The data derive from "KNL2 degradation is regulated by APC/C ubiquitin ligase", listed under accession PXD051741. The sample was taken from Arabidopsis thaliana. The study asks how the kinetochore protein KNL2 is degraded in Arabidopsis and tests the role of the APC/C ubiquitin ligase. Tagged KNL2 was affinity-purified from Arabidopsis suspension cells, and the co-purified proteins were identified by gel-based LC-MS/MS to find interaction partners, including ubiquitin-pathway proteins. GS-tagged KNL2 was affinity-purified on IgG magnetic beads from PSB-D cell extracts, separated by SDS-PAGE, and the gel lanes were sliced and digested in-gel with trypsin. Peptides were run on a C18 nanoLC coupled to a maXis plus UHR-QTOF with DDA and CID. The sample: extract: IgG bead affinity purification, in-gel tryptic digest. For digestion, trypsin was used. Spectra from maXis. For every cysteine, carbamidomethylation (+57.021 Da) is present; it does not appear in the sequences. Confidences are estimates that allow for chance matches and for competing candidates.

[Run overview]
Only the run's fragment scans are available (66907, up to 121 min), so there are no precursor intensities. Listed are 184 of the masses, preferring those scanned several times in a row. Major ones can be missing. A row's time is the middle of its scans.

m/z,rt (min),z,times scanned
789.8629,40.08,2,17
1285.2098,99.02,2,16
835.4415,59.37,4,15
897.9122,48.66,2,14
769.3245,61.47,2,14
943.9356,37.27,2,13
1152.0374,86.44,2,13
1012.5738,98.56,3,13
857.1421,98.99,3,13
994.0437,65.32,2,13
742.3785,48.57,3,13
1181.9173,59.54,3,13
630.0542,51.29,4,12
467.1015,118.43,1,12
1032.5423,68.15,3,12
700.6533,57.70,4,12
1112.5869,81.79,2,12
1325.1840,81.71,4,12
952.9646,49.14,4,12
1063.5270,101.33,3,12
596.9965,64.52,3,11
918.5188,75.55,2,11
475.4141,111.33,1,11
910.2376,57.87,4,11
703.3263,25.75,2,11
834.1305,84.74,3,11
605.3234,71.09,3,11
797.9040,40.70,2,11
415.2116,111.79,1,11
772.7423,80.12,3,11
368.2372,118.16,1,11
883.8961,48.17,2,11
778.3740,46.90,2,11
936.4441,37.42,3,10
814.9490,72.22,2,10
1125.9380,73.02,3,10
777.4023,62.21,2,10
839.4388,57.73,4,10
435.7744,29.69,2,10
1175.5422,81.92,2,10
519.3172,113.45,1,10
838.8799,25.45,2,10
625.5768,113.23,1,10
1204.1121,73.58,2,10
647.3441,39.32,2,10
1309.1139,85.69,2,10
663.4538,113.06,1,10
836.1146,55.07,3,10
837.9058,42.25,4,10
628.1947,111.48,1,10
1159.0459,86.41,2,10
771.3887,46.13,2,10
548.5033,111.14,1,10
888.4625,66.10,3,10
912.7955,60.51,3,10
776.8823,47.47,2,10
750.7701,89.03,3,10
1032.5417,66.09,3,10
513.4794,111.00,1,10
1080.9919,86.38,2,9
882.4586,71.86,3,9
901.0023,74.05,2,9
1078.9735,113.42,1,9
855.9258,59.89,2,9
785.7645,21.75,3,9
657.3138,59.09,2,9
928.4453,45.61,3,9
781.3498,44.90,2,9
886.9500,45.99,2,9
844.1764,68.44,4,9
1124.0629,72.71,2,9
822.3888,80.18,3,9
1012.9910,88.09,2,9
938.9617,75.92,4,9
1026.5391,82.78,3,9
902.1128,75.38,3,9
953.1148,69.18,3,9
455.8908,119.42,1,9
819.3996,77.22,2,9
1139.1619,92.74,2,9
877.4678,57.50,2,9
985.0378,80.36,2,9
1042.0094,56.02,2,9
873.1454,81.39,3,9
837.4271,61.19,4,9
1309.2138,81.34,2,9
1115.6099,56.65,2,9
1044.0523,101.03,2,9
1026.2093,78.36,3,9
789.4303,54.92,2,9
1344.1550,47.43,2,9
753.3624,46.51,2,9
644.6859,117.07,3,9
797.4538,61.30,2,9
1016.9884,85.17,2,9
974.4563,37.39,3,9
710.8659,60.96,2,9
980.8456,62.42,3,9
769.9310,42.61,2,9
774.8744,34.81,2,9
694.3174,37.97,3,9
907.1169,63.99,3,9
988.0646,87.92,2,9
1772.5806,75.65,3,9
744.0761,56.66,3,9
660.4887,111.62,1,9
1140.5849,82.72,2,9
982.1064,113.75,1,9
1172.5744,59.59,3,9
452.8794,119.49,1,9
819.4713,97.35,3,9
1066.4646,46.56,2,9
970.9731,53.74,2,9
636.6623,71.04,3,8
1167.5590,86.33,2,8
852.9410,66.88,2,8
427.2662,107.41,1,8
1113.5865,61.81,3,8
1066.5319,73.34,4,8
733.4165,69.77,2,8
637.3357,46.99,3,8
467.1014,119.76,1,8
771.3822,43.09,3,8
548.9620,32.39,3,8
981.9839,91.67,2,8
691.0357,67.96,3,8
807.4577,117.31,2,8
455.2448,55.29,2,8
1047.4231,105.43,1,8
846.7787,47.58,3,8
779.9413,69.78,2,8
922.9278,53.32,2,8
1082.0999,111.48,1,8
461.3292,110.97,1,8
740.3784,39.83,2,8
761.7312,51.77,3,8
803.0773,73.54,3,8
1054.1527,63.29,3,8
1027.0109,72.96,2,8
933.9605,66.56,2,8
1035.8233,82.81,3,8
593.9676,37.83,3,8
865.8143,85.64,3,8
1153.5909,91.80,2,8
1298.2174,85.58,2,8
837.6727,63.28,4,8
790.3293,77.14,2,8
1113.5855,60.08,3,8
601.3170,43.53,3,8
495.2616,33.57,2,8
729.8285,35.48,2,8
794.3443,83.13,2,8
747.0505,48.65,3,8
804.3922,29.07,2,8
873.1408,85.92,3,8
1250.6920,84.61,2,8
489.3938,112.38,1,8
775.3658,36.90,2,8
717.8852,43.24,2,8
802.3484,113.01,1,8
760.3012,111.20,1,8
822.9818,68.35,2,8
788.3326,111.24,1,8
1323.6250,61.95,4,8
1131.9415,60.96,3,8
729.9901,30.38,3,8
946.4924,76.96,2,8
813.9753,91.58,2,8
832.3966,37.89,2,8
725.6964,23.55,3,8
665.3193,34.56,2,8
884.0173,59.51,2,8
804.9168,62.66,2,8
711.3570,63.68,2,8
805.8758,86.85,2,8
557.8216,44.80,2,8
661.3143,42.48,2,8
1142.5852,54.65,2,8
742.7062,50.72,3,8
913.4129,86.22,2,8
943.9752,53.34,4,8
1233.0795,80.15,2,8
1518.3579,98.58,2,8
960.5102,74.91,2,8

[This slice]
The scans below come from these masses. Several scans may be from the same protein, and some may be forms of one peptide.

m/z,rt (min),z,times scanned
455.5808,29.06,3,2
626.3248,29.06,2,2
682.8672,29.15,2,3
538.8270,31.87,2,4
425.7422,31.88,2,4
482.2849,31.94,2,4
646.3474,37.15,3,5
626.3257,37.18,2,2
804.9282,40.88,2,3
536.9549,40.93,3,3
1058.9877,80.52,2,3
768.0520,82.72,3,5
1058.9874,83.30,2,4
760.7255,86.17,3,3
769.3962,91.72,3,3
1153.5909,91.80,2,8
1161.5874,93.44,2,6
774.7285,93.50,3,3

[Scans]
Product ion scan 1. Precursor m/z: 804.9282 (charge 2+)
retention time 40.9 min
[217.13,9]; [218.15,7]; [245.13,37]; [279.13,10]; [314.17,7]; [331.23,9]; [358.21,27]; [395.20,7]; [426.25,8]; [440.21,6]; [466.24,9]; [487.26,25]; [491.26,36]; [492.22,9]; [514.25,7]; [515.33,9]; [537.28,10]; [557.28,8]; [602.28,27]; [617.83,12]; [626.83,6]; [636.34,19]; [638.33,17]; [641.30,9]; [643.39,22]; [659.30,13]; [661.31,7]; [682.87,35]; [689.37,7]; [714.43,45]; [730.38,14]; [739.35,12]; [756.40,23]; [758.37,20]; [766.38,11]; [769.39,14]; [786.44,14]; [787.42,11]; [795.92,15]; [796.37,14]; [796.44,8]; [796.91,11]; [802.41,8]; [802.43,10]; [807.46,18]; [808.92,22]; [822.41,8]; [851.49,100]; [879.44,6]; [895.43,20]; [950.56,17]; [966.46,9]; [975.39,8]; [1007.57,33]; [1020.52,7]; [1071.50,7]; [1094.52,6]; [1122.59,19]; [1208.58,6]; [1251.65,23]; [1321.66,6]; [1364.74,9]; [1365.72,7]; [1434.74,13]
Leading candidate: PFIEDGVHAQNLIR
Reliability: secure, 99%
Protein: T-complex protein 1 subunit eta (CCT7, Q9SF16)
Identified fragments: 217.13 a2 | 245.13 b2 | 358.21 b3 | 426.25 y7 2+ | 487.26 b4 | 515.33 y4 | 602.28 b5 | 641.30 b6-H2O | 643.39 y5 | 659.30 b6 | 682.87 y12 2+ | 714.43 y6 | 730.38 a7 | 756.40 y13 2+ | 758.37 b7 | 795.92 precursor-H2O 2+ | 851.49 y7 | 895.43 b8 | 950.56 y8 | 966.46 b9 | 1007.57 y9 | 1094.52 b10 | 1122.59 y10 | 1208.58 b11 | 1251.65 y11 | 1321.66 b12 | 1364.74 y12 | 1434.74 b13

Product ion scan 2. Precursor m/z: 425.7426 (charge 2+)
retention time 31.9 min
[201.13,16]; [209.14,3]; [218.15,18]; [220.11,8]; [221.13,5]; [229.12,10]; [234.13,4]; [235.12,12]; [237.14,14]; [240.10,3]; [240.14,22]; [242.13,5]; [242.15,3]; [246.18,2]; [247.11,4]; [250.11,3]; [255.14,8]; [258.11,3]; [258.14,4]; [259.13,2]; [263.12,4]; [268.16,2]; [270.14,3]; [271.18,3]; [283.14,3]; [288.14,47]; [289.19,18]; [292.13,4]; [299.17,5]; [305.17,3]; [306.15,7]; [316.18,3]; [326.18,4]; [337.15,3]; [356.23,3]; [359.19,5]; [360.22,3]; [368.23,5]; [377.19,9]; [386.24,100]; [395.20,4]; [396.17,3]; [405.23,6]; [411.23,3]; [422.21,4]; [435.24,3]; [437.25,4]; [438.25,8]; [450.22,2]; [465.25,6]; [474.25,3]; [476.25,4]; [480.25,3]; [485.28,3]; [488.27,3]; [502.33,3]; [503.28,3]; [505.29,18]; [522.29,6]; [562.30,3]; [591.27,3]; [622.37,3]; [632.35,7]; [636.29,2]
Leading candidate: DIVHPAAK
Reliability: probable, 90%
Protein: T-complex protein 1 subunit eta (CCT7, Q9SF16)
Identified fragments: 201.13 a2 | 218.15 y2 | 229.12 b2 | 240.14 internal PAA | 271.18 y3-H2O | 289.19 y3 | 368.23 y7 2+ | 377.19 internal HPAA | 386.24 y4 | 405.23 internal VHPA | 437.25 a4 | 465.25 b4 | 562.30 b5 | 622.37 y6

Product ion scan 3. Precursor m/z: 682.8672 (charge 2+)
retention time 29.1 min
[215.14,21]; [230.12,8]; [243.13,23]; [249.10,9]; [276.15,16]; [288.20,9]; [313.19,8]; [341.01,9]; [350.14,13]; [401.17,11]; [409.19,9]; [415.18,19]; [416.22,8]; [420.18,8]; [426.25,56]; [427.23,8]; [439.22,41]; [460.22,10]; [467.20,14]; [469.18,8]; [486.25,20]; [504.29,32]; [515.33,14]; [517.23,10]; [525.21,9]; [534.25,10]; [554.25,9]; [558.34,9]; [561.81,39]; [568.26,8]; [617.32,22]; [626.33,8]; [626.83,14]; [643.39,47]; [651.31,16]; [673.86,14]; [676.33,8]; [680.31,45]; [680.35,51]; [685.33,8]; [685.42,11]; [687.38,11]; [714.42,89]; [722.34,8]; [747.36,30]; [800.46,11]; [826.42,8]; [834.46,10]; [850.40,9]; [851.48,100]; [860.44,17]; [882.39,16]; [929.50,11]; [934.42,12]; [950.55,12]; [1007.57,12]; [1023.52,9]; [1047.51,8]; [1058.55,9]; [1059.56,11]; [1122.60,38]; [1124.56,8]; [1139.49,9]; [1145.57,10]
Compared with scan 1, the neutral mass is about 244.12 Da lighter. Recurring here: that scan's y4, y5, y6, y7, y7 2+, y8, y9 and y10. Shifted by that mass: that scan's b4 to 243.13 (b2 here), b6 to 415.18 (b4 here), b8 to 651.31 (b6 here), b9 to 722.34 (b7 here), b10 to 850.40 (b8 here).
Leading candidate: IEDGVHAQNLIR
Reliability: secure, 99%
Protein: T-complex protein 1 subunit eta (CCT7, Q9SF16)
Identified fragments: 215.14 a2 | 243.13 b2 | 288.20 y2 | 401.17 internal EDGV | 415.18 b4 | 426.25 y7 2+ | 427.23 internal AQNL | 504.29 y9 2+ | 515.33 y4 | 561.81 y10 2+ | 617.32 y11-H2O 2+ | 626.33 y11 2+ | 643.39 y5 | 651.31 b6 | 673.86 precursor-H2O 2+ | 714.42 y6 | 722.34 b7 | 834.46 y7-NH3 | 850.40 b8 | 851.48 y7 | 950.55 y8 | 1007.57 y9 | 1122.60 y10

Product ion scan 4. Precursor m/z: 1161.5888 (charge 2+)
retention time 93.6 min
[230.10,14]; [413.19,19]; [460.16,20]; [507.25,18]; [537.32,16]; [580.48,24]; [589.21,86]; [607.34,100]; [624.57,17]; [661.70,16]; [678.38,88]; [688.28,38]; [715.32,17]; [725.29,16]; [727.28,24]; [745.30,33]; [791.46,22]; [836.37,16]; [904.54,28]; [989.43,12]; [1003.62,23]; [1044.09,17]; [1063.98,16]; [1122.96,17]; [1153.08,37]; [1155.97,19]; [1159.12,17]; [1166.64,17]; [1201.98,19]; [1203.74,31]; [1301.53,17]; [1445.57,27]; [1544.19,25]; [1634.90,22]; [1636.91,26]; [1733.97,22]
Leading candidate: (ac)-SQDSEVGDGTTTVVLLAAEFLK
Reliability: uncertain, 40%
Protein: T-complex protein 1 subunit eta (CCT7, Q9SF16), if the peptide is right
Identified fragments: 589.21 b5 | 607.34 y5 | 678.38 y6 | 688.28 b6 | 727.28 b7-H2O | 745.30 b7 | 791.46 y7 | 904.54 y8 | 1003.62 y9 | 1153.08 precursor-NH3 2+ | 1203.74 y11 | 1301.53 b13-H2O | 1634.90 y16 | 1733.97 y17

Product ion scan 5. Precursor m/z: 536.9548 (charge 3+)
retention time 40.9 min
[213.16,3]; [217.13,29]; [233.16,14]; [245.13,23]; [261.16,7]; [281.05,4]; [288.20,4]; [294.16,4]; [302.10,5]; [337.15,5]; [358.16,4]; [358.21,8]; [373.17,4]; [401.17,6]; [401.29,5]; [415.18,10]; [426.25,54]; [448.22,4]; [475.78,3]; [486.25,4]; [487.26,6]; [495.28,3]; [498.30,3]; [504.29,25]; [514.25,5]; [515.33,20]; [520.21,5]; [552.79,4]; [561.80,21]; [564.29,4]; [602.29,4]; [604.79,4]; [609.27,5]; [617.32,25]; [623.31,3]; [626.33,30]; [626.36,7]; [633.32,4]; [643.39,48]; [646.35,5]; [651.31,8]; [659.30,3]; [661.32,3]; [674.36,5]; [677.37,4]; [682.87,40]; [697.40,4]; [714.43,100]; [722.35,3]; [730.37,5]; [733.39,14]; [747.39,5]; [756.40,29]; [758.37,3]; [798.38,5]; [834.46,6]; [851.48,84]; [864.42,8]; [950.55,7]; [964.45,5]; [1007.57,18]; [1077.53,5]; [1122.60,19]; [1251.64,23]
Same neutral mass as scan 1, at another charge and at about the same time. The peaks in common include scan 1's y7, y7 2+, y8, y9, y10, y11, y12 2+ and y13 2+.
Leading candidate: PFIEDGVHAQNLIR
Reliability: secure, 99%
Protein: T-complex protein 1 subunit eta (CCT7, Q9SF16)
Identified fragments: 217.13 a2 | 233.16 internal FI-CO | 245.13 b2 | 261.16 internal FI | 288.20 y2 | 294.16 internal GVH | 302.10 internal EDG | 358.16 internal IED | 358.21 b3 | 401.17 internal EDGV | 401.29 y3 | 415.18 internal IEDG | 426.25 y7 2+ | 448.22 b8 2+ | 475.78 y8 2+ | 487.26 b4 | 498.30 y4-NH3 | 504.29 y9 2+ | 515.33 y4 | 561.80 y10 2+ | 602.29 b5 | 604.79 b11 2+ | 617.32 y11-H2O 2+ | 626.33 y11 2+ | 626.36 y5-NH3 | 643.39 y5 | 659.30 b6 | 674.36 y12-NH3 2+ | 682.87 y12 2+ | 697.40 y6-NH3 | 714.43 y6 | 730.37 a7 | 747.39 y13-H2O 2+ | 756.40 y13 2+ | 758.37 b7 | 834.46 y7-NH3 | 851.48 y7 | 950.55 y8 | 1007.57 y9 | 1122.60 y10 | 1251.64 y11

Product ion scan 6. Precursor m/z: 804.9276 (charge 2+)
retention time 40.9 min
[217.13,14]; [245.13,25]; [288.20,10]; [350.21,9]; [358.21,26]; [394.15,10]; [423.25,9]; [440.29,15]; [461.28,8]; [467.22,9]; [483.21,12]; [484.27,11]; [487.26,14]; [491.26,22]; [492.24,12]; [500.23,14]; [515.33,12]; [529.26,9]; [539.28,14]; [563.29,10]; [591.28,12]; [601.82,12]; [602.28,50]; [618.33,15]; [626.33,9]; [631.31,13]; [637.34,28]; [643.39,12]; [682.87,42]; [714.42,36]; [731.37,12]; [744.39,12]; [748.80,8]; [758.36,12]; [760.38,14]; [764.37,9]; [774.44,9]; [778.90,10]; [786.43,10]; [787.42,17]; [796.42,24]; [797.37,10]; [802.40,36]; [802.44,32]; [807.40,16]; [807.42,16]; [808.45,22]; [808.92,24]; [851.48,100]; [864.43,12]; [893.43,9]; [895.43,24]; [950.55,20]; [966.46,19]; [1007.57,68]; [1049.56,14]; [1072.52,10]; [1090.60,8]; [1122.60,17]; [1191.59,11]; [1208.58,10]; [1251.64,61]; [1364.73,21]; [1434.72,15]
Same precursor as scan 1 and at about the same time. Shared peaks include that scan's y6, y7, y8, y9, y10, y11, y12 and y12 2+.
Leading candidate: PFIEDGVHAQNLIR
Reliability: secure, 99%
Protein: T-complex protein 1 subunit eta (CCT7, Q9SF16)
Identified fragments: 217.13 a2 | 245.13 b2 | 288.20 y2 | 358.21 b3 | 487.26 b4 | 515.33 y4 | 602.28 b5 | 626.33 y11 2+ | 643.39 y5 | 682.87 y12 2+ | 714.42 y6 | 758.36 b7 | 796.42 precursor-NH3 2+ | 851.48 y7 | 895.43 b8 | 950.55 y8 | 966.46 b9 | 1007.57 y9 | 1122.60 y10 | 1208.58 b11 | 1251.64 y11 | 1364.73 y12 | 1434.72 b13

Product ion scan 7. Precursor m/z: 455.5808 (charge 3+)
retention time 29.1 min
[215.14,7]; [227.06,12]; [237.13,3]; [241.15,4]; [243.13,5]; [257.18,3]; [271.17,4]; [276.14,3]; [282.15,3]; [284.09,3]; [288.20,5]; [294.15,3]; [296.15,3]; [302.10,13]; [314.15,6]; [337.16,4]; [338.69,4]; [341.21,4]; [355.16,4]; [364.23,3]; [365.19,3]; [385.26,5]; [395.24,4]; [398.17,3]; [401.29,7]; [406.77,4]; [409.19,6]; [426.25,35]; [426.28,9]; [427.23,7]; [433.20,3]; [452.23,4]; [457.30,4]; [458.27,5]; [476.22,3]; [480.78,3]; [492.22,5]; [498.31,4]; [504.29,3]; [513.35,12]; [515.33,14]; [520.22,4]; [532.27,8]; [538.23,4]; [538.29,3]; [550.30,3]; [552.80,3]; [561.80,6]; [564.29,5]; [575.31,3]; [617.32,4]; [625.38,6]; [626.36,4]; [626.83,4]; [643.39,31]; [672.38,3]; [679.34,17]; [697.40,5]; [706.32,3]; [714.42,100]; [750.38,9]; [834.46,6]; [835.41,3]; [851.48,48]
The same neutral mass as scan 3, in a different charge state and at about the same time. The peaks in common include that scan's y2, y4, y5, y6, y7, y7 2+, y9 2+ and y10 2+.
Leading candidate: IEDGVHAQNLIR
Reliability: secure, 99%
Protein: T-complex protein 1 subunit eta (CCT7, Q9SF16)
Identified fragments: 215.14 a2 | 237.13 internal VH | 243.13 b2 | 271.17 y2-NH3 | 284.09 internal EDG-H2O | 288.20 y2 | 294.15 internal GVH | 302.10 internal EDG | 314.15 internal AQN | 365.19 internal GVHA | 401.29 y3 | 426.25 y7 2+ | 427.23 internal AQNL | 498.31 y4-NH3 | 504.29 y9 2+ | 515.33 y4 | 552.80 y10-H2O 2+ | 561.80 y10 2+ | 617.32 y11-H2O 2+ | 626.36 y5-NH3 | 643.39 y5 | 697.40 y6-NH3 | 714.42 y6 | 834.46 y7-NH3 | 851.48 y7

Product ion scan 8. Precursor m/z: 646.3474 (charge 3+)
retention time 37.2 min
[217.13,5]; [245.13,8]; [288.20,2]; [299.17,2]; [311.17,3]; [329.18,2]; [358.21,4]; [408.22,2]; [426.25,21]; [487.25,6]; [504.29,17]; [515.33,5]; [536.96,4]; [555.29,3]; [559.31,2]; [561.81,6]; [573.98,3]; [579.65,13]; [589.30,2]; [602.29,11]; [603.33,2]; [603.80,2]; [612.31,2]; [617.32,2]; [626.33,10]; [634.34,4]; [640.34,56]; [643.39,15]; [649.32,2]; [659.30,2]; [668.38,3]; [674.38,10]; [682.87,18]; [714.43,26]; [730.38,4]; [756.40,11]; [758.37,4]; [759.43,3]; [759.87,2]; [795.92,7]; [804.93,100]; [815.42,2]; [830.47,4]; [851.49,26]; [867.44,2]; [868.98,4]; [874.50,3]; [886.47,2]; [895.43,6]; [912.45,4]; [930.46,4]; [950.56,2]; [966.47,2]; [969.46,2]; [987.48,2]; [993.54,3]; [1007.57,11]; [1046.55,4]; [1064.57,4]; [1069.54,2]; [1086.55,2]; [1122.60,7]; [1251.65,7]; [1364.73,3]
Compared with scan 5, the neutral mass is about 328.18 Da heavier. Shared peaks include that scan's y9, y9 2+, y10, y10 2+, y11, y11 2+, y12 2+ and y13 2+. Moved by the same mass, divided by the ion's charge: scan 5's b5 to 930.46 (b8 here), b6 to 987.48 (b9 here), b7 to 1086.55 (b10 here), b8 2+ to 612.31 (b11 2+ here).
Leading candidate: EAKPFIEDGVHAQNLIR
Reliability: secure, 99%
Protein: T-complex protein 1 subunit eta (CCT7, Q9SF16)
Identified fragments: 217.13 internal PF-CO | 245.13 internal PF | 288.20 y2 | 311.17 b3-H2O | 329.18 b3 | 358.21 internal PFI | 426.25 y7 2+ | 487.25 internal PFIE | 504.29 y9 2+ | 515.33 y4 | 536.96 y14 3+ | 555.29 b5-H2O | 561.81 y10 2+ | 579.65 y15 3+ | 602.29 internal PFIED | 603.33 y16 3+ | 612.31 b11 2+ | 617.32 y11-H2O 2+ | 626.33 y11 2+ | 640.34 precursor-H2O 3+ | 643.39 y5 | 659.30 internal PFIEDG | 668.38 b6-H2O | 682.87 y12 2+ | 714.43 y6 | 756.40 y13 2+ | 759.87 b14-H2O 2+ | 795.92 y14-H2O 2+ | 804.93 y14 2+ | 851.49 y7 | 868.98 y15 2+ | 912.45 b8-H2O | 930.46 b8 | 950.56 y8 | 969.46 b9-H2O | 987.48 b9 | 1007.57 y9 | 1086.55 b10 | 1122.60 y10 | 1251.65 y11 | 1364.73 y12
Probable second peptide in the scan: INAYASLGNLQK, 2+, precursor 646.35. Ions: 299.17 b3 | 759.43 y7 | 830.47 y8 | 993.54 y9 | 1064.57 y10

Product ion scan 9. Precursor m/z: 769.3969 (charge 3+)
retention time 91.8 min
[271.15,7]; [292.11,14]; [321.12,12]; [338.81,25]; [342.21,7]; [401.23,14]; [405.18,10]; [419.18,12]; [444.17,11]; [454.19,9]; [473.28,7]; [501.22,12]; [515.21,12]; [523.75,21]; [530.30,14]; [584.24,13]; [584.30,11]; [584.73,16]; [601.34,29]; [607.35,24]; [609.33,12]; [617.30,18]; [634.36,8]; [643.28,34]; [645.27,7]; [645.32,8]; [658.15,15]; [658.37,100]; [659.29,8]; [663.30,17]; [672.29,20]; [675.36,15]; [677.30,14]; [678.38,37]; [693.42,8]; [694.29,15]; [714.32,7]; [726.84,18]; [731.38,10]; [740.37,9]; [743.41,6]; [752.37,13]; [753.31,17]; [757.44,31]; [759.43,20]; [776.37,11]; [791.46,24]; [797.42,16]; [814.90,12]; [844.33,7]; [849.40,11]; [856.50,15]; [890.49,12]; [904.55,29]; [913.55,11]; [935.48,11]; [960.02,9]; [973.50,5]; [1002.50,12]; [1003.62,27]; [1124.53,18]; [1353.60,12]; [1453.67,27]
Leading candidate: (+26)-SQDSEVGDGTTTVVLLAAEFLK
Reliability: outside chance, 35%
Protein: T-complex protein 1 subunit eta (CCT7, Q9SF16), if the peptide is right
Identified fragments: 444.17 b4 | 607.35 y5 | 672.29 b6 | 678.38 y6 | 791.46 y7 | 844.33 b8 | 904.55 y8 | 1003.62 y9

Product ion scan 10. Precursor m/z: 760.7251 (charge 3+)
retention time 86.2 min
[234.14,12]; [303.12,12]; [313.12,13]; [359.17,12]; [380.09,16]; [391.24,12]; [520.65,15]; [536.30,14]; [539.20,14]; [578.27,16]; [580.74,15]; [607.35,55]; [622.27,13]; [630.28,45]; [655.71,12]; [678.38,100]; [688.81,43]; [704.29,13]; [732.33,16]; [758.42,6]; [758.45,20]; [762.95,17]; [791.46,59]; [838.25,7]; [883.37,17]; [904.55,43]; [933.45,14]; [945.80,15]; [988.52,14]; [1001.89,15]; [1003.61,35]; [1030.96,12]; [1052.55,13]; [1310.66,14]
Leading candidate: SQDSEVGDGTTTVVLLAAEFLK
Reliability: probable, 90%
Protein: T-complex protein 1 subunit eta (CCT7, Q9SF16)
Identified fragments: 303.12 a3 | 536.30 y4 | 607.35 y5 | 678.38 y6 | 791.46 y7 | 904.55 y8 | 1003.61 y9

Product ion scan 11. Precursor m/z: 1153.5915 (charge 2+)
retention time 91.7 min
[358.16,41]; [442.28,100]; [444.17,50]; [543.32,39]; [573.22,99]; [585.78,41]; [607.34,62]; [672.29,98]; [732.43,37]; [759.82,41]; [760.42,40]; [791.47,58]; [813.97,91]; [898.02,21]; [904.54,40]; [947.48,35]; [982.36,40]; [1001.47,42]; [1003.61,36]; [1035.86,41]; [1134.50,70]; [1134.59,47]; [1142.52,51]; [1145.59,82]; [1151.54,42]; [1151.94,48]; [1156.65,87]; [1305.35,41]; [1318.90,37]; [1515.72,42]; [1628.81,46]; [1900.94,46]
Leading candidate: (+26)-SQDSEVGDGTTTVVLLAAEFLK
Reliability: uncertain, 40%
Protein: T-complex protein 1 subunit eta (CCT7, Q9SF16), if the peptide is right
Identified fragments: 444.17 b4 | 573.22 b5 | 607.34 y5 | 672.29 b6 | 791.47 y7 | 904.54 y8 | 1003.61 y9 | 1515.72 b15 | 1628.81 b16

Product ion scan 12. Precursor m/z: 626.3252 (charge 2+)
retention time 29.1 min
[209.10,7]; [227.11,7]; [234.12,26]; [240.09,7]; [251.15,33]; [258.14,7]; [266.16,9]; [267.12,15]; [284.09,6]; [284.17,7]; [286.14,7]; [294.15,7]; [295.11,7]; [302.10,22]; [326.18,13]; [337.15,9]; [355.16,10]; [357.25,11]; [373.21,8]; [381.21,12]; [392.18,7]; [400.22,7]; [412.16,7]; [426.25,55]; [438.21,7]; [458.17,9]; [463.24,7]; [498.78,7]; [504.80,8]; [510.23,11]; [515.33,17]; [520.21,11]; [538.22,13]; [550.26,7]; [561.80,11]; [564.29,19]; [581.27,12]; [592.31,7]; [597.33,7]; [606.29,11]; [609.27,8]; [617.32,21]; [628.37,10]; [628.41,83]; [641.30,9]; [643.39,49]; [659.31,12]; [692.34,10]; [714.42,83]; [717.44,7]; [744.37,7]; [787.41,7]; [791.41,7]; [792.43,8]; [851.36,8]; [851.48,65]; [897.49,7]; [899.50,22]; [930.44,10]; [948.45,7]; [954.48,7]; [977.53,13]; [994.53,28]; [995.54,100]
Against scan 3, this peptide measures about 113.08 Da lighter. Shared peaks include scan 3's y4, y5, y6, y7, y7 2+ and y10 2+. Moved by the same mass: scan 3's b4 to 302.10 (b3 here), b6 to 538.22 (b5 here).
Leading candidate: EDGVHAQNLIR
Reliability: secure, 99%
Protein: T-complex protein 1 subunit eta (CCT7, Q9SF16)
Identified fragments: 284.09 b3-H2O | 302.10 b3 | 426.25 y7 2+ | 510.23 a5 | 515.33 y4 | 520.21 b5-H2O | 538.22 b5 | 561.80 y10 2+ | 617.32 precursor-H2O 2+ | 643.39 y5 | 714.42 y6 | 851.36 b8 | 851.48 y7

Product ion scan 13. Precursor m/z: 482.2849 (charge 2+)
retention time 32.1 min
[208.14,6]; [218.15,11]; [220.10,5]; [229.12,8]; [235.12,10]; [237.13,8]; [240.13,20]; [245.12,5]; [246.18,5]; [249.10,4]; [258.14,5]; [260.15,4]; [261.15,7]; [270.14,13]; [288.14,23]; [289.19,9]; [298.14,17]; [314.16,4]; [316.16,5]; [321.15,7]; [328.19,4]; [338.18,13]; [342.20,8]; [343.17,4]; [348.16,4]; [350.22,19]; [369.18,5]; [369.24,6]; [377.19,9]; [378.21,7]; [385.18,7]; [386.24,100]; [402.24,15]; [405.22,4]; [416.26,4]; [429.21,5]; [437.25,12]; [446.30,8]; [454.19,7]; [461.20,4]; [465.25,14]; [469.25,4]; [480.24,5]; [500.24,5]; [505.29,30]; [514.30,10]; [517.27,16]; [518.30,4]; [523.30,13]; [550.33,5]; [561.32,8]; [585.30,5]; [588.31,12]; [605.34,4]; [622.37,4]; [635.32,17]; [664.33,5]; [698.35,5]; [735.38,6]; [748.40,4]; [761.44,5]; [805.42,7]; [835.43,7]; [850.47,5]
Relative to scan 2, the neutral mass is about 113.08 Da heavier. Shared peaks include scan 2's y2, y3, y4 and y6. Moved by the same mass: that scan's b2 to 342.20 (b3 here).
Leading candidate: LDIVHPAAK
Reliability: secure, 99%
Protein: T-complex protein 1 subunit eta (CCT7, Q9SF16)
Identified fragments: 218.15 y2 | 229.12 b2 | 240.13 internal PAA | 289.19 y3 | 328.19 internal DIV | 342.20 b3 | 350.22 internal IVH | 377.19 internal HPAA | 386.24 y4 | 405.22 internal VHPA | 465.25 internal DIVH | 523.30 y5 | 605.34 y6-NH3 | 622.37 y6 | 850.47 y8

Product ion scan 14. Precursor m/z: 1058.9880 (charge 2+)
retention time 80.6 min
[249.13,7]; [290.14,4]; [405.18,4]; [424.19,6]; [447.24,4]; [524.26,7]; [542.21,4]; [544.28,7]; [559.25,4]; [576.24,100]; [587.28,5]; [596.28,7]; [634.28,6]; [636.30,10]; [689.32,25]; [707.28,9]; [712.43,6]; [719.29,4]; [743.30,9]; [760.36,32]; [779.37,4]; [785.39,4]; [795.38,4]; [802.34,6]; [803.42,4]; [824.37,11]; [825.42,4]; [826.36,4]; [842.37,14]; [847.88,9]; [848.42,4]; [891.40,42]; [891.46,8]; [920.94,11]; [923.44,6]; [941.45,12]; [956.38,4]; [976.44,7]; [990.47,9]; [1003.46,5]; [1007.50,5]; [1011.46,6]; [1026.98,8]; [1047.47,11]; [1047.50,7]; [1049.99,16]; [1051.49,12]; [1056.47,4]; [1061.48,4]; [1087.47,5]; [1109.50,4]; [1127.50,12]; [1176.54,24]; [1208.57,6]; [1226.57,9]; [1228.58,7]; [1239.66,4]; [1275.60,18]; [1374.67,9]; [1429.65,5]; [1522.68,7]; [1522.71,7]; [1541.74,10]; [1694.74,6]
Leading candidate: EFFATM(ox)VVDAVMAIGNDDR
Reliability: secure, 99%
Protein: T-complex protein 1 subunit eta (CCT7, Q9SF16)
Identified fragments: 249.13 a2 | 290.14 y2 | 405.18 y3 | 424.19 b3 | 576.24 y5 | 596.28 b5 | 689.32 y6 | 743.30 b6 | 760.36 y7 | 824.37 b7-H2O | 842.37 b7 | 891.40 y8 | 920.94 y17 2+ | 923.44 b8-H2O | 941.45 b8 | 990.47 y9 | 1049.99 precursor-H2O 2+ | 1056.47 b9 | 1061.48 y10 | 1109.50 b10-H2O | 1127.50 b10 | 1176.54 y11 | 1208.57 b11-H2O | 1226.57 b11 | 1275.60 y12 | 1374.67 y13 | 1541.74 b14

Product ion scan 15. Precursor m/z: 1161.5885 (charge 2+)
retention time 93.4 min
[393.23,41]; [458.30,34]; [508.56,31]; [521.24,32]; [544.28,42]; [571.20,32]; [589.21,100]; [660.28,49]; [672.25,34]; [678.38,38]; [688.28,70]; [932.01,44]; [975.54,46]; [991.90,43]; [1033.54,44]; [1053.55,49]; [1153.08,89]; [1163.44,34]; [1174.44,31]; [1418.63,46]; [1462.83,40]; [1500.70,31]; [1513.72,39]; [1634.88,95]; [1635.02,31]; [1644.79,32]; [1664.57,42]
Leading candidate: (ac)-SQDSEVGDGTTTVVLLAAEFLK
Reliability: uncertain, 40%
Protein: T-complex protein 1 subunit eta (CCT7, Q9SF16), if the peptide is right
Identified fragments: 571.20 b5-H2O | 589.21 b5 | 660.28 a6 | 678.38 y6 | 688.28 b6 | 932.01 y18 2+ | 975.54 y19 2+ | 1153.08 precursor-NH3 2+ | 1418.63 b14 | 1462.83 y14 | 1513.72 b15-H2O | 1634.88 y16 | 1644.79 b16

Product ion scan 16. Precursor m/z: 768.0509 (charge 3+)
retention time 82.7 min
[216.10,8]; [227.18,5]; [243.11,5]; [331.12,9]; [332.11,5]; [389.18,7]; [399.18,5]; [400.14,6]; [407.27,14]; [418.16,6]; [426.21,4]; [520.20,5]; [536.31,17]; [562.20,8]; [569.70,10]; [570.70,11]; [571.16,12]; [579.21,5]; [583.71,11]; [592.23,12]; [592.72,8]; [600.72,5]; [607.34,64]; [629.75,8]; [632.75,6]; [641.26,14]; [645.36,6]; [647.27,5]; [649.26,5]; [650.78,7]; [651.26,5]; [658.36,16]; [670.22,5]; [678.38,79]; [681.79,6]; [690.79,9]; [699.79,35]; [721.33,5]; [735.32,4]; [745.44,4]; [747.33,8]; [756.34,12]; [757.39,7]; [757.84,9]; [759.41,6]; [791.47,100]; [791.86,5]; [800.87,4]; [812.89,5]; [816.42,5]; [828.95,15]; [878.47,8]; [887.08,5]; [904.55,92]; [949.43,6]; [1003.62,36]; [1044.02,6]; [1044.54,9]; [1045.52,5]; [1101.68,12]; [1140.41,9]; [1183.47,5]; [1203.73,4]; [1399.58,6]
Relative to scan 10, the neutral mass is about 21.98 Da heavier. The peaks in common include that scan's y4, y5, y6, y7, y8 and y9.
Leading candidate: SQDSEVGDGTTTVVLLAAEFLK plus a sodium ion in place of a proton (+21.982 Da), site not determined
Reliability: probable, 90%
Protein: T-complex protein 1 subunit eta (CCT7, Q9SF16)
Identified fragments: 216.10 b2 | 227.18 internal LL | 331.12 b3 | 332.11 internal DSE | 400.14 b4-H2O | 407.27 y3 | 418.16 b4 | 536.31 y4 | 607.34 y5 | 678.38 y6 | 791.47 y7 | 828.95 y16 2+ | 878.47 y17 2+ | 904.55 y8 | 1003.62 y9 | 1044.02 y20 2+ | 1203.73 y11

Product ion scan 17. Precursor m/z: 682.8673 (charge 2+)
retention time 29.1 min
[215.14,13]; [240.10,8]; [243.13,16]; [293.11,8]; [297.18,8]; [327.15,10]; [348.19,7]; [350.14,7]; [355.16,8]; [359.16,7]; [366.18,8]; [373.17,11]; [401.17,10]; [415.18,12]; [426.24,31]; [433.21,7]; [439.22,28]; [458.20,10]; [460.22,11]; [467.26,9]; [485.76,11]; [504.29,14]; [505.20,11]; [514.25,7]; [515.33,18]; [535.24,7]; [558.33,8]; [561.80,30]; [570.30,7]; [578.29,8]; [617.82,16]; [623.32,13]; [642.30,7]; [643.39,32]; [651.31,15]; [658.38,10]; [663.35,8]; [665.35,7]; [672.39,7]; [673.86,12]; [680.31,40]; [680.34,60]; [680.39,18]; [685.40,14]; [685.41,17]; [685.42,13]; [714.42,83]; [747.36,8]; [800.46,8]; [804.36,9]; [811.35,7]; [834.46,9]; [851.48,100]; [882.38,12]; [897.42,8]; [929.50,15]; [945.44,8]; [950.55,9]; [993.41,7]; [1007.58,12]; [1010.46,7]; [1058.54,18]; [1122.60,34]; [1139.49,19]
Same precursor as scan 3 and at about the same time. The peaks in common include that scan's y5, y6, y7, y8, y9, y9 2+, y10 and y10 2+.
Leading candidate: IEDGVHAQNLIR
Reliability: secure, 99%
Protein: T-complex protein 1 subunit eta (CCT7, Q9SF16)
Identified fragments: 215.14 a2 | 243.13 b2 | 401.17 internal EDGV | 415.18 b4 | 504.29 y9 2+ | 514.25 b5 | 515.33 y4 | 561.80 y10 2+ | 617.82 y11-NH3 2+ | 623.32 a6 | 643.39 y5 | 651.31 b6 | 673.86 precursor-H2O 2+ | 714.42 y6 | 834.46 y7-NH3 | 851.48 y7 | 950.55 y8 | 1007.58 y9 | 1122.60 y10

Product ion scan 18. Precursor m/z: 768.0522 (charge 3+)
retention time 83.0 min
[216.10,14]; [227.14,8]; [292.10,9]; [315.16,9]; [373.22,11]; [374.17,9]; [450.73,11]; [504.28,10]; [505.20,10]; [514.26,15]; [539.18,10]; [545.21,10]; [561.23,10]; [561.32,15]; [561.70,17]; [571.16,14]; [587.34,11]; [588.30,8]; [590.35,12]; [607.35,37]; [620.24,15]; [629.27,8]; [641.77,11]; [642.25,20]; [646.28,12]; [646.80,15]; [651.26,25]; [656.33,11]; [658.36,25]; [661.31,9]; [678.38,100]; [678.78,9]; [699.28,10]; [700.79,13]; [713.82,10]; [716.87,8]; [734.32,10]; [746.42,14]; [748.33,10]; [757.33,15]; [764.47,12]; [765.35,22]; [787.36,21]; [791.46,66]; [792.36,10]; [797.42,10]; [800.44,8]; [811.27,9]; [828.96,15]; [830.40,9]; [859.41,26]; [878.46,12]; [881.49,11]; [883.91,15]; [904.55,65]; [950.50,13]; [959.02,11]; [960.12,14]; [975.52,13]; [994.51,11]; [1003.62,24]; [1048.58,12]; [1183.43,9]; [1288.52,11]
Leading candidate: SQDSEVGDGTTTVVLLAAEFLK + a sodium ion in place of a proton (+21.982 Da) (site open)
Reliability: uncertain, 40%
Protein: T-complex protein 1 subunit eta (CCT7, Q9SF16), if the peptide is right
Identified fragments: 216.10 b2 | 607.35 y5 | 646.28 b6 | 678.38 y6 | 791.46 y7 | 800.44 y15 2+ | 828.96 y16 2+ | 878.46 y17 2+ | 904.55 y8 | 1003.62 y9 | 1183.43 b12-NH3

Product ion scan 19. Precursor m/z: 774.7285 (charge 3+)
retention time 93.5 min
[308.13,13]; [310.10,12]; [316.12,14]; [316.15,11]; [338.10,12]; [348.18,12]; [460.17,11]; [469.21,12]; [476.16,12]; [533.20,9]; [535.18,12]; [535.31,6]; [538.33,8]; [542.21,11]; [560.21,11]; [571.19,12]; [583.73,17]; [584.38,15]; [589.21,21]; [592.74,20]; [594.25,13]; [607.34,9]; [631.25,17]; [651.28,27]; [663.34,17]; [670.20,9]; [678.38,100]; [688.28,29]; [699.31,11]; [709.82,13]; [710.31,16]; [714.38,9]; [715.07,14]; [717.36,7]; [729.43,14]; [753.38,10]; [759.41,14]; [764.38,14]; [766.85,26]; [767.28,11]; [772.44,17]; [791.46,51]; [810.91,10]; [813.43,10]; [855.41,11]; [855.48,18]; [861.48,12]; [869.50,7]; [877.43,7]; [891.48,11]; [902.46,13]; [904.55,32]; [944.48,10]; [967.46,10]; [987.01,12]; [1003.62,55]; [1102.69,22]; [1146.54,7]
Leading candidate: (ac)-SQDSEVGDGTTTVVLLAAEFLK
Reliability: outside chance, 35%
Protein: T-complex protein 1 subunit eta (CCT7, Q9SF16), if the peptide is right
Identified fragments: 316.15 internal SEV | 460.17 b4 | 571.19 b5-H2O | 589.21 b5 | 607.34 y5 | 678.38 y6 | 688.28 b6 | 791.46 y7 | 904.55 y8 | 1003.62 y9 | 1102.69 y10

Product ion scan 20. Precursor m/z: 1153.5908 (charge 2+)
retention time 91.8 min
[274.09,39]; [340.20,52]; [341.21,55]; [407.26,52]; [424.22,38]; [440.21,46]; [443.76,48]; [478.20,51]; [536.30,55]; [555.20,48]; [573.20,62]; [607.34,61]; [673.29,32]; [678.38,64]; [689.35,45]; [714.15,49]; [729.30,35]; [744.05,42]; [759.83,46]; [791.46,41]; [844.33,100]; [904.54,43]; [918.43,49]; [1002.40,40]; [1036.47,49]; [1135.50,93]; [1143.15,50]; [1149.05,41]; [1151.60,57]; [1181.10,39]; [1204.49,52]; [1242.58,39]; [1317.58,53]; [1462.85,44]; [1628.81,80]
Against scan 10, this peptide measures about 26.01 Da heavier. Recurring here: that scan's y4, y5, y6, y7 and y8.
Leading candidate: (+26)-SQDSEVGDGTTTVVLLAAEFLK
Reliability: probable, 85%
Protein: T-complex protein 1 subunit eta (CCT7, Q9SF16)
Identified fragments: 407.26 y3 | 536.30 y4 | 555.20 b5-H2O | 607.34 y5 | 678.38 y6 | 729.30 b7 | 791.46 y7 | 844.33 b8 | 904.54 y8 | 1002.40 b10 | 1204.49 b12 | 1462.85 y14 | 1628.81 b16

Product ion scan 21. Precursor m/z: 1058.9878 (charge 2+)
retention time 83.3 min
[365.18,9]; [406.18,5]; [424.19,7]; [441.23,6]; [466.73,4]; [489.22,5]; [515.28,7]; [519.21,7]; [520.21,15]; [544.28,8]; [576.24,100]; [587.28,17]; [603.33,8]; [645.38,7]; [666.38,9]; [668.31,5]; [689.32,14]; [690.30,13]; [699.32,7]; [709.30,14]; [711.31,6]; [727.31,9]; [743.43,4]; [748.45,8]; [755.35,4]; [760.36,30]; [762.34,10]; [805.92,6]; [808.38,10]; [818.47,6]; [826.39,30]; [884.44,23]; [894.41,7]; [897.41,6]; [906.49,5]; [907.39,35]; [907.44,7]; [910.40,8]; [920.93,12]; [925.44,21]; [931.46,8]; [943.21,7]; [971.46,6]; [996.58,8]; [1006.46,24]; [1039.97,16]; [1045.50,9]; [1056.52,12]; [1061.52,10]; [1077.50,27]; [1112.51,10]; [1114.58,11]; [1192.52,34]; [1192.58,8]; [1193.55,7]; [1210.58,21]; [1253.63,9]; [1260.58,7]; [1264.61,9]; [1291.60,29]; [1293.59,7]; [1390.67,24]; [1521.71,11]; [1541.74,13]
Same precursor as scan 14, but 3 min later. A modification may sit on another residue here, which would move the fragments between the two sites. Shared peaks include scan 14's b3, b14, y5, y6, y7 and y17 2+.
Leading candidate: EFFATMVVDAVM(ox)AIGNDDR
Reliability: secure, 99%
Protein: T-complex protein 1 subunit eta (CCT7, Q9SF16)
Identified fragments: 406.18 b3-H2O | 424.19 b3 | 519.21 y4 | 576.24 y5 | 689.32 y6 | 699.32 a6 | 709.30 b6-H2O | 727.31 b6 | 760.36 y7 | 808.38 b7-H2O | 826.39 b7 | 907.39 y8 | 907.44 b8-H2O | 920.93 y17 2+ | 925.44 b8 | 1006.46 y9 | 1077.50 y10 | 1192.52 y11 | 1192.58 b11-H2O | 1210.58 b11 | 1291.60 y12 | 1390.67 y13 | 1521.71 y14 | 1541.74 b14

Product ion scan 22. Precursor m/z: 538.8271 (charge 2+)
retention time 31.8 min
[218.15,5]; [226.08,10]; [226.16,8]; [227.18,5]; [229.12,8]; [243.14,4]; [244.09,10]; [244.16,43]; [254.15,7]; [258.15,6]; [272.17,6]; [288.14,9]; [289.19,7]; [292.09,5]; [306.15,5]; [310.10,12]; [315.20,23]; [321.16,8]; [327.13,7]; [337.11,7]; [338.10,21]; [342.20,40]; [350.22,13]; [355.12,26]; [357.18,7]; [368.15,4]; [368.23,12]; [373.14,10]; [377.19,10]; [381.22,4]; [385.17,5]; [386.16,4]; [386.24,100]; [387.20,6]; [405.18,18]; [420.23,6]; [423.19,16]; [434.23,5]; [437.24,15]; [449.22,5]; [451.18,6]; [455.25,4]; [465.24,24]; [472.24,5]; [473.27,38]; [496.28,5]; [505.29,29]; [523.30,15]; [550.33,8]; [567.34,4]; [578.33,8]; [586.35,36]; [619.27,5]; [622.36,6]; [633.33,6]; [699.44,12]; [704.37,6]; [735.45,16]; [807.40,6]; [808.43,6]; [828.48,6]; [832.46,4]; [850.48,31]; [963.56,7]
Against scan 13, this peptide measures about 113.08 Da heavier. Recurring here: that scan's y2, y3, y4, y5, y6 and y8. Shifted by that mass: that scan's b2 to 342.20 (b3 here).
Leading candidate: LLDIVHPAAK
Reliability: secure, 99%
Protein: T-complex protein 1 subunit eta (CCT7, Q9SF16)
Identified fragments: 218.15 y2 | 227.18 b2 | 289.19 y3 | 342.20 b3 | 350.22 internal IVH | 368.23 y7 2+ | 377.19 internal HPAA | 386.24 y4 | 465.24 internal DIVH | 473.27 y9-H2O 2+ | 523.30 y5 | 622.36 y6 | 735.45 y7 | 832.46 y8-H2O | 850.48 y8 | 963.56 y9

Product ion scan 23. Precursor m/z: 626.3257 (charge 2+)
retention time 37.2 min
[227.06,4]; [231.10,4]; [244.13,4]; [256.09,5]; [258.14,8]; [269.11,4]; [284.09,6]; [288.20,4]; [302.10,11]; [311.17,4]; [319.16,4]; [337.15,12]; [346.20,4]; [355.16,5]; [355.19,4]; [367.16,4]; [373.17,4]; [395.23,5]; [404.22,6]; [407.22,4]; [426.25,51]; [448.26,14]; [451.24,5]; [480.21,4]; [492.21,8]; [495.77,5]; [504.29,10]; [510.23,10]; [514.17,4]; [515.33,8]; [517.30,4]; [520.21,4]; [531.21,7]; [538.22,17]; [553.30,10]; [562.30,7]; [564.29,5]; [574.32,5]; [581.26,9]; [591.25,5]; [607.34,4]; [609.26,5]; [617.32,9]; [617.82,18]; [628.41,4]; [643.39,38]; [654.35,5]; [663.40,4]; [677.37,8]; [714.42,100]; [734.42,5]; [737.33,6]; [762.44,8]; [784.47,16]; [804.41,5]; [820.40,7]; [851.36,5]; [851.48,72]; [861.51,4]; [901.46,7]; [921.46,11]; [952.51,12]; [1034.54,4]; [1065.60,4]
The same precursor as scan 12, but 8 min later. Recurring here: that scan's b3, b5, b8, y4, y5, y6, y7 and y7 2+.
Leading candidate: EDGVHAQNLIR
Reliability: secure, 99%
Protein: T-complex protein 1 subunit eta (CCT7, Q9SF16)
Identified fragments: 227.06 b2-H2O | 284.09 b3-H2O | 288.20 y2 | 302.10 b3 | 426.25 y7 2+ | 495.77 y9-NH3 2+ | 504.29 y9 2+ | 510.23 a5 | 515.33 y4 | 520.21 b5-H2O | 538.22 b5 | 553.30 y10-NH3 2+ | 581.26 a6 | 591.25 b6-H2O | 609.26 b6 | 617.32 precursor-H2O 2+ | 617.82 precursor-NH3 2+ | 643.39 y5 | 714.42 y6 | 737.33 b7 | 851.36 b8 | 851.48 y7

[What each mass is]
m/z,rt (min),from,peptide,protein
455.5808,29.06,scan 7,IEDGVHAQNLIR,CCT7
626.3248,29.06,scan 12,EDGVHAQNLIR,CCT7
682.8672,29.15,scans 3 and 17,IEDGVHAQNLIR,CCT7
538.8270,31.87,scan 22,LLDIVHPAAK,CCT7
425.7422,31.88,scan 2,DIVHPAAK,CCT7
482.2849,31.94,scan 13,LDIVHPAAK,CCT7
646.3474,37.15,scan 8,EAKPFIEDGVHAQNLIR,CCT7
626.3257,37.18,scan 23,EDGVHAQNLIR,CCT7
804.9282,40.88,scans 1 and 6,PFIEDGVHAQNLIR,CCT7
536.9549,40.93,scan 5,PFIEDGVHAQNLIR,CCT7
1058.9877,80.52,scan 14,EFFATM(ox)VVDAVMAIGNDDR,CCT7
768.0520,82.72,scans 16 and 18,SQDSEVGDGTTTVVLLAAEFLK with a sodium ion in place of a proton (+21.982 Da); the site is not settled,CCT7
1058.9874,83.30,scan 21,EFFATMVVDAVM(ox)AIGNDDR,CCT7
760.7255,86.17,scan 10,SQDSEVGDGTTTVVLLAAEFLK,CCT7
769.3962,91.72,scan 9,(+26)-SQDSEVGDGTTTVVLLAAEFLK (only a guess),"CCT7, if the peptide is right"
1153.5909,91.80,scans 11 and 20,(+26)-SQDSEVGDGTTTVVLLAAEFLK,CCT7
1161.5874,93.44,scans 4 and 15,(ac)-SQDSEVGDGTTTVVLLAAEFLK (only a guess),"CCT7, if the peptide is right"
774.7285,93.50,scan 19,(ac)-SQDSEVGDGTTTVVLLAAEFLK (only a guess),"CCT7, if the peptide is right"

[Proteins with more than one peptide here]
- Scans 1, 2, 3, 5, 6, 7, 8, 10, 12, 13, 14, 16, 17, 20, 21, 22 and 23: 9 peptides of T-complex protein 1 subunit eta (CCT7, Q9SF16). These scans cover residues 71-80, 88-126 and 176-194 of its 557 residues. Scans 4, 9, 11, 15, 18 and 19 may belong here too.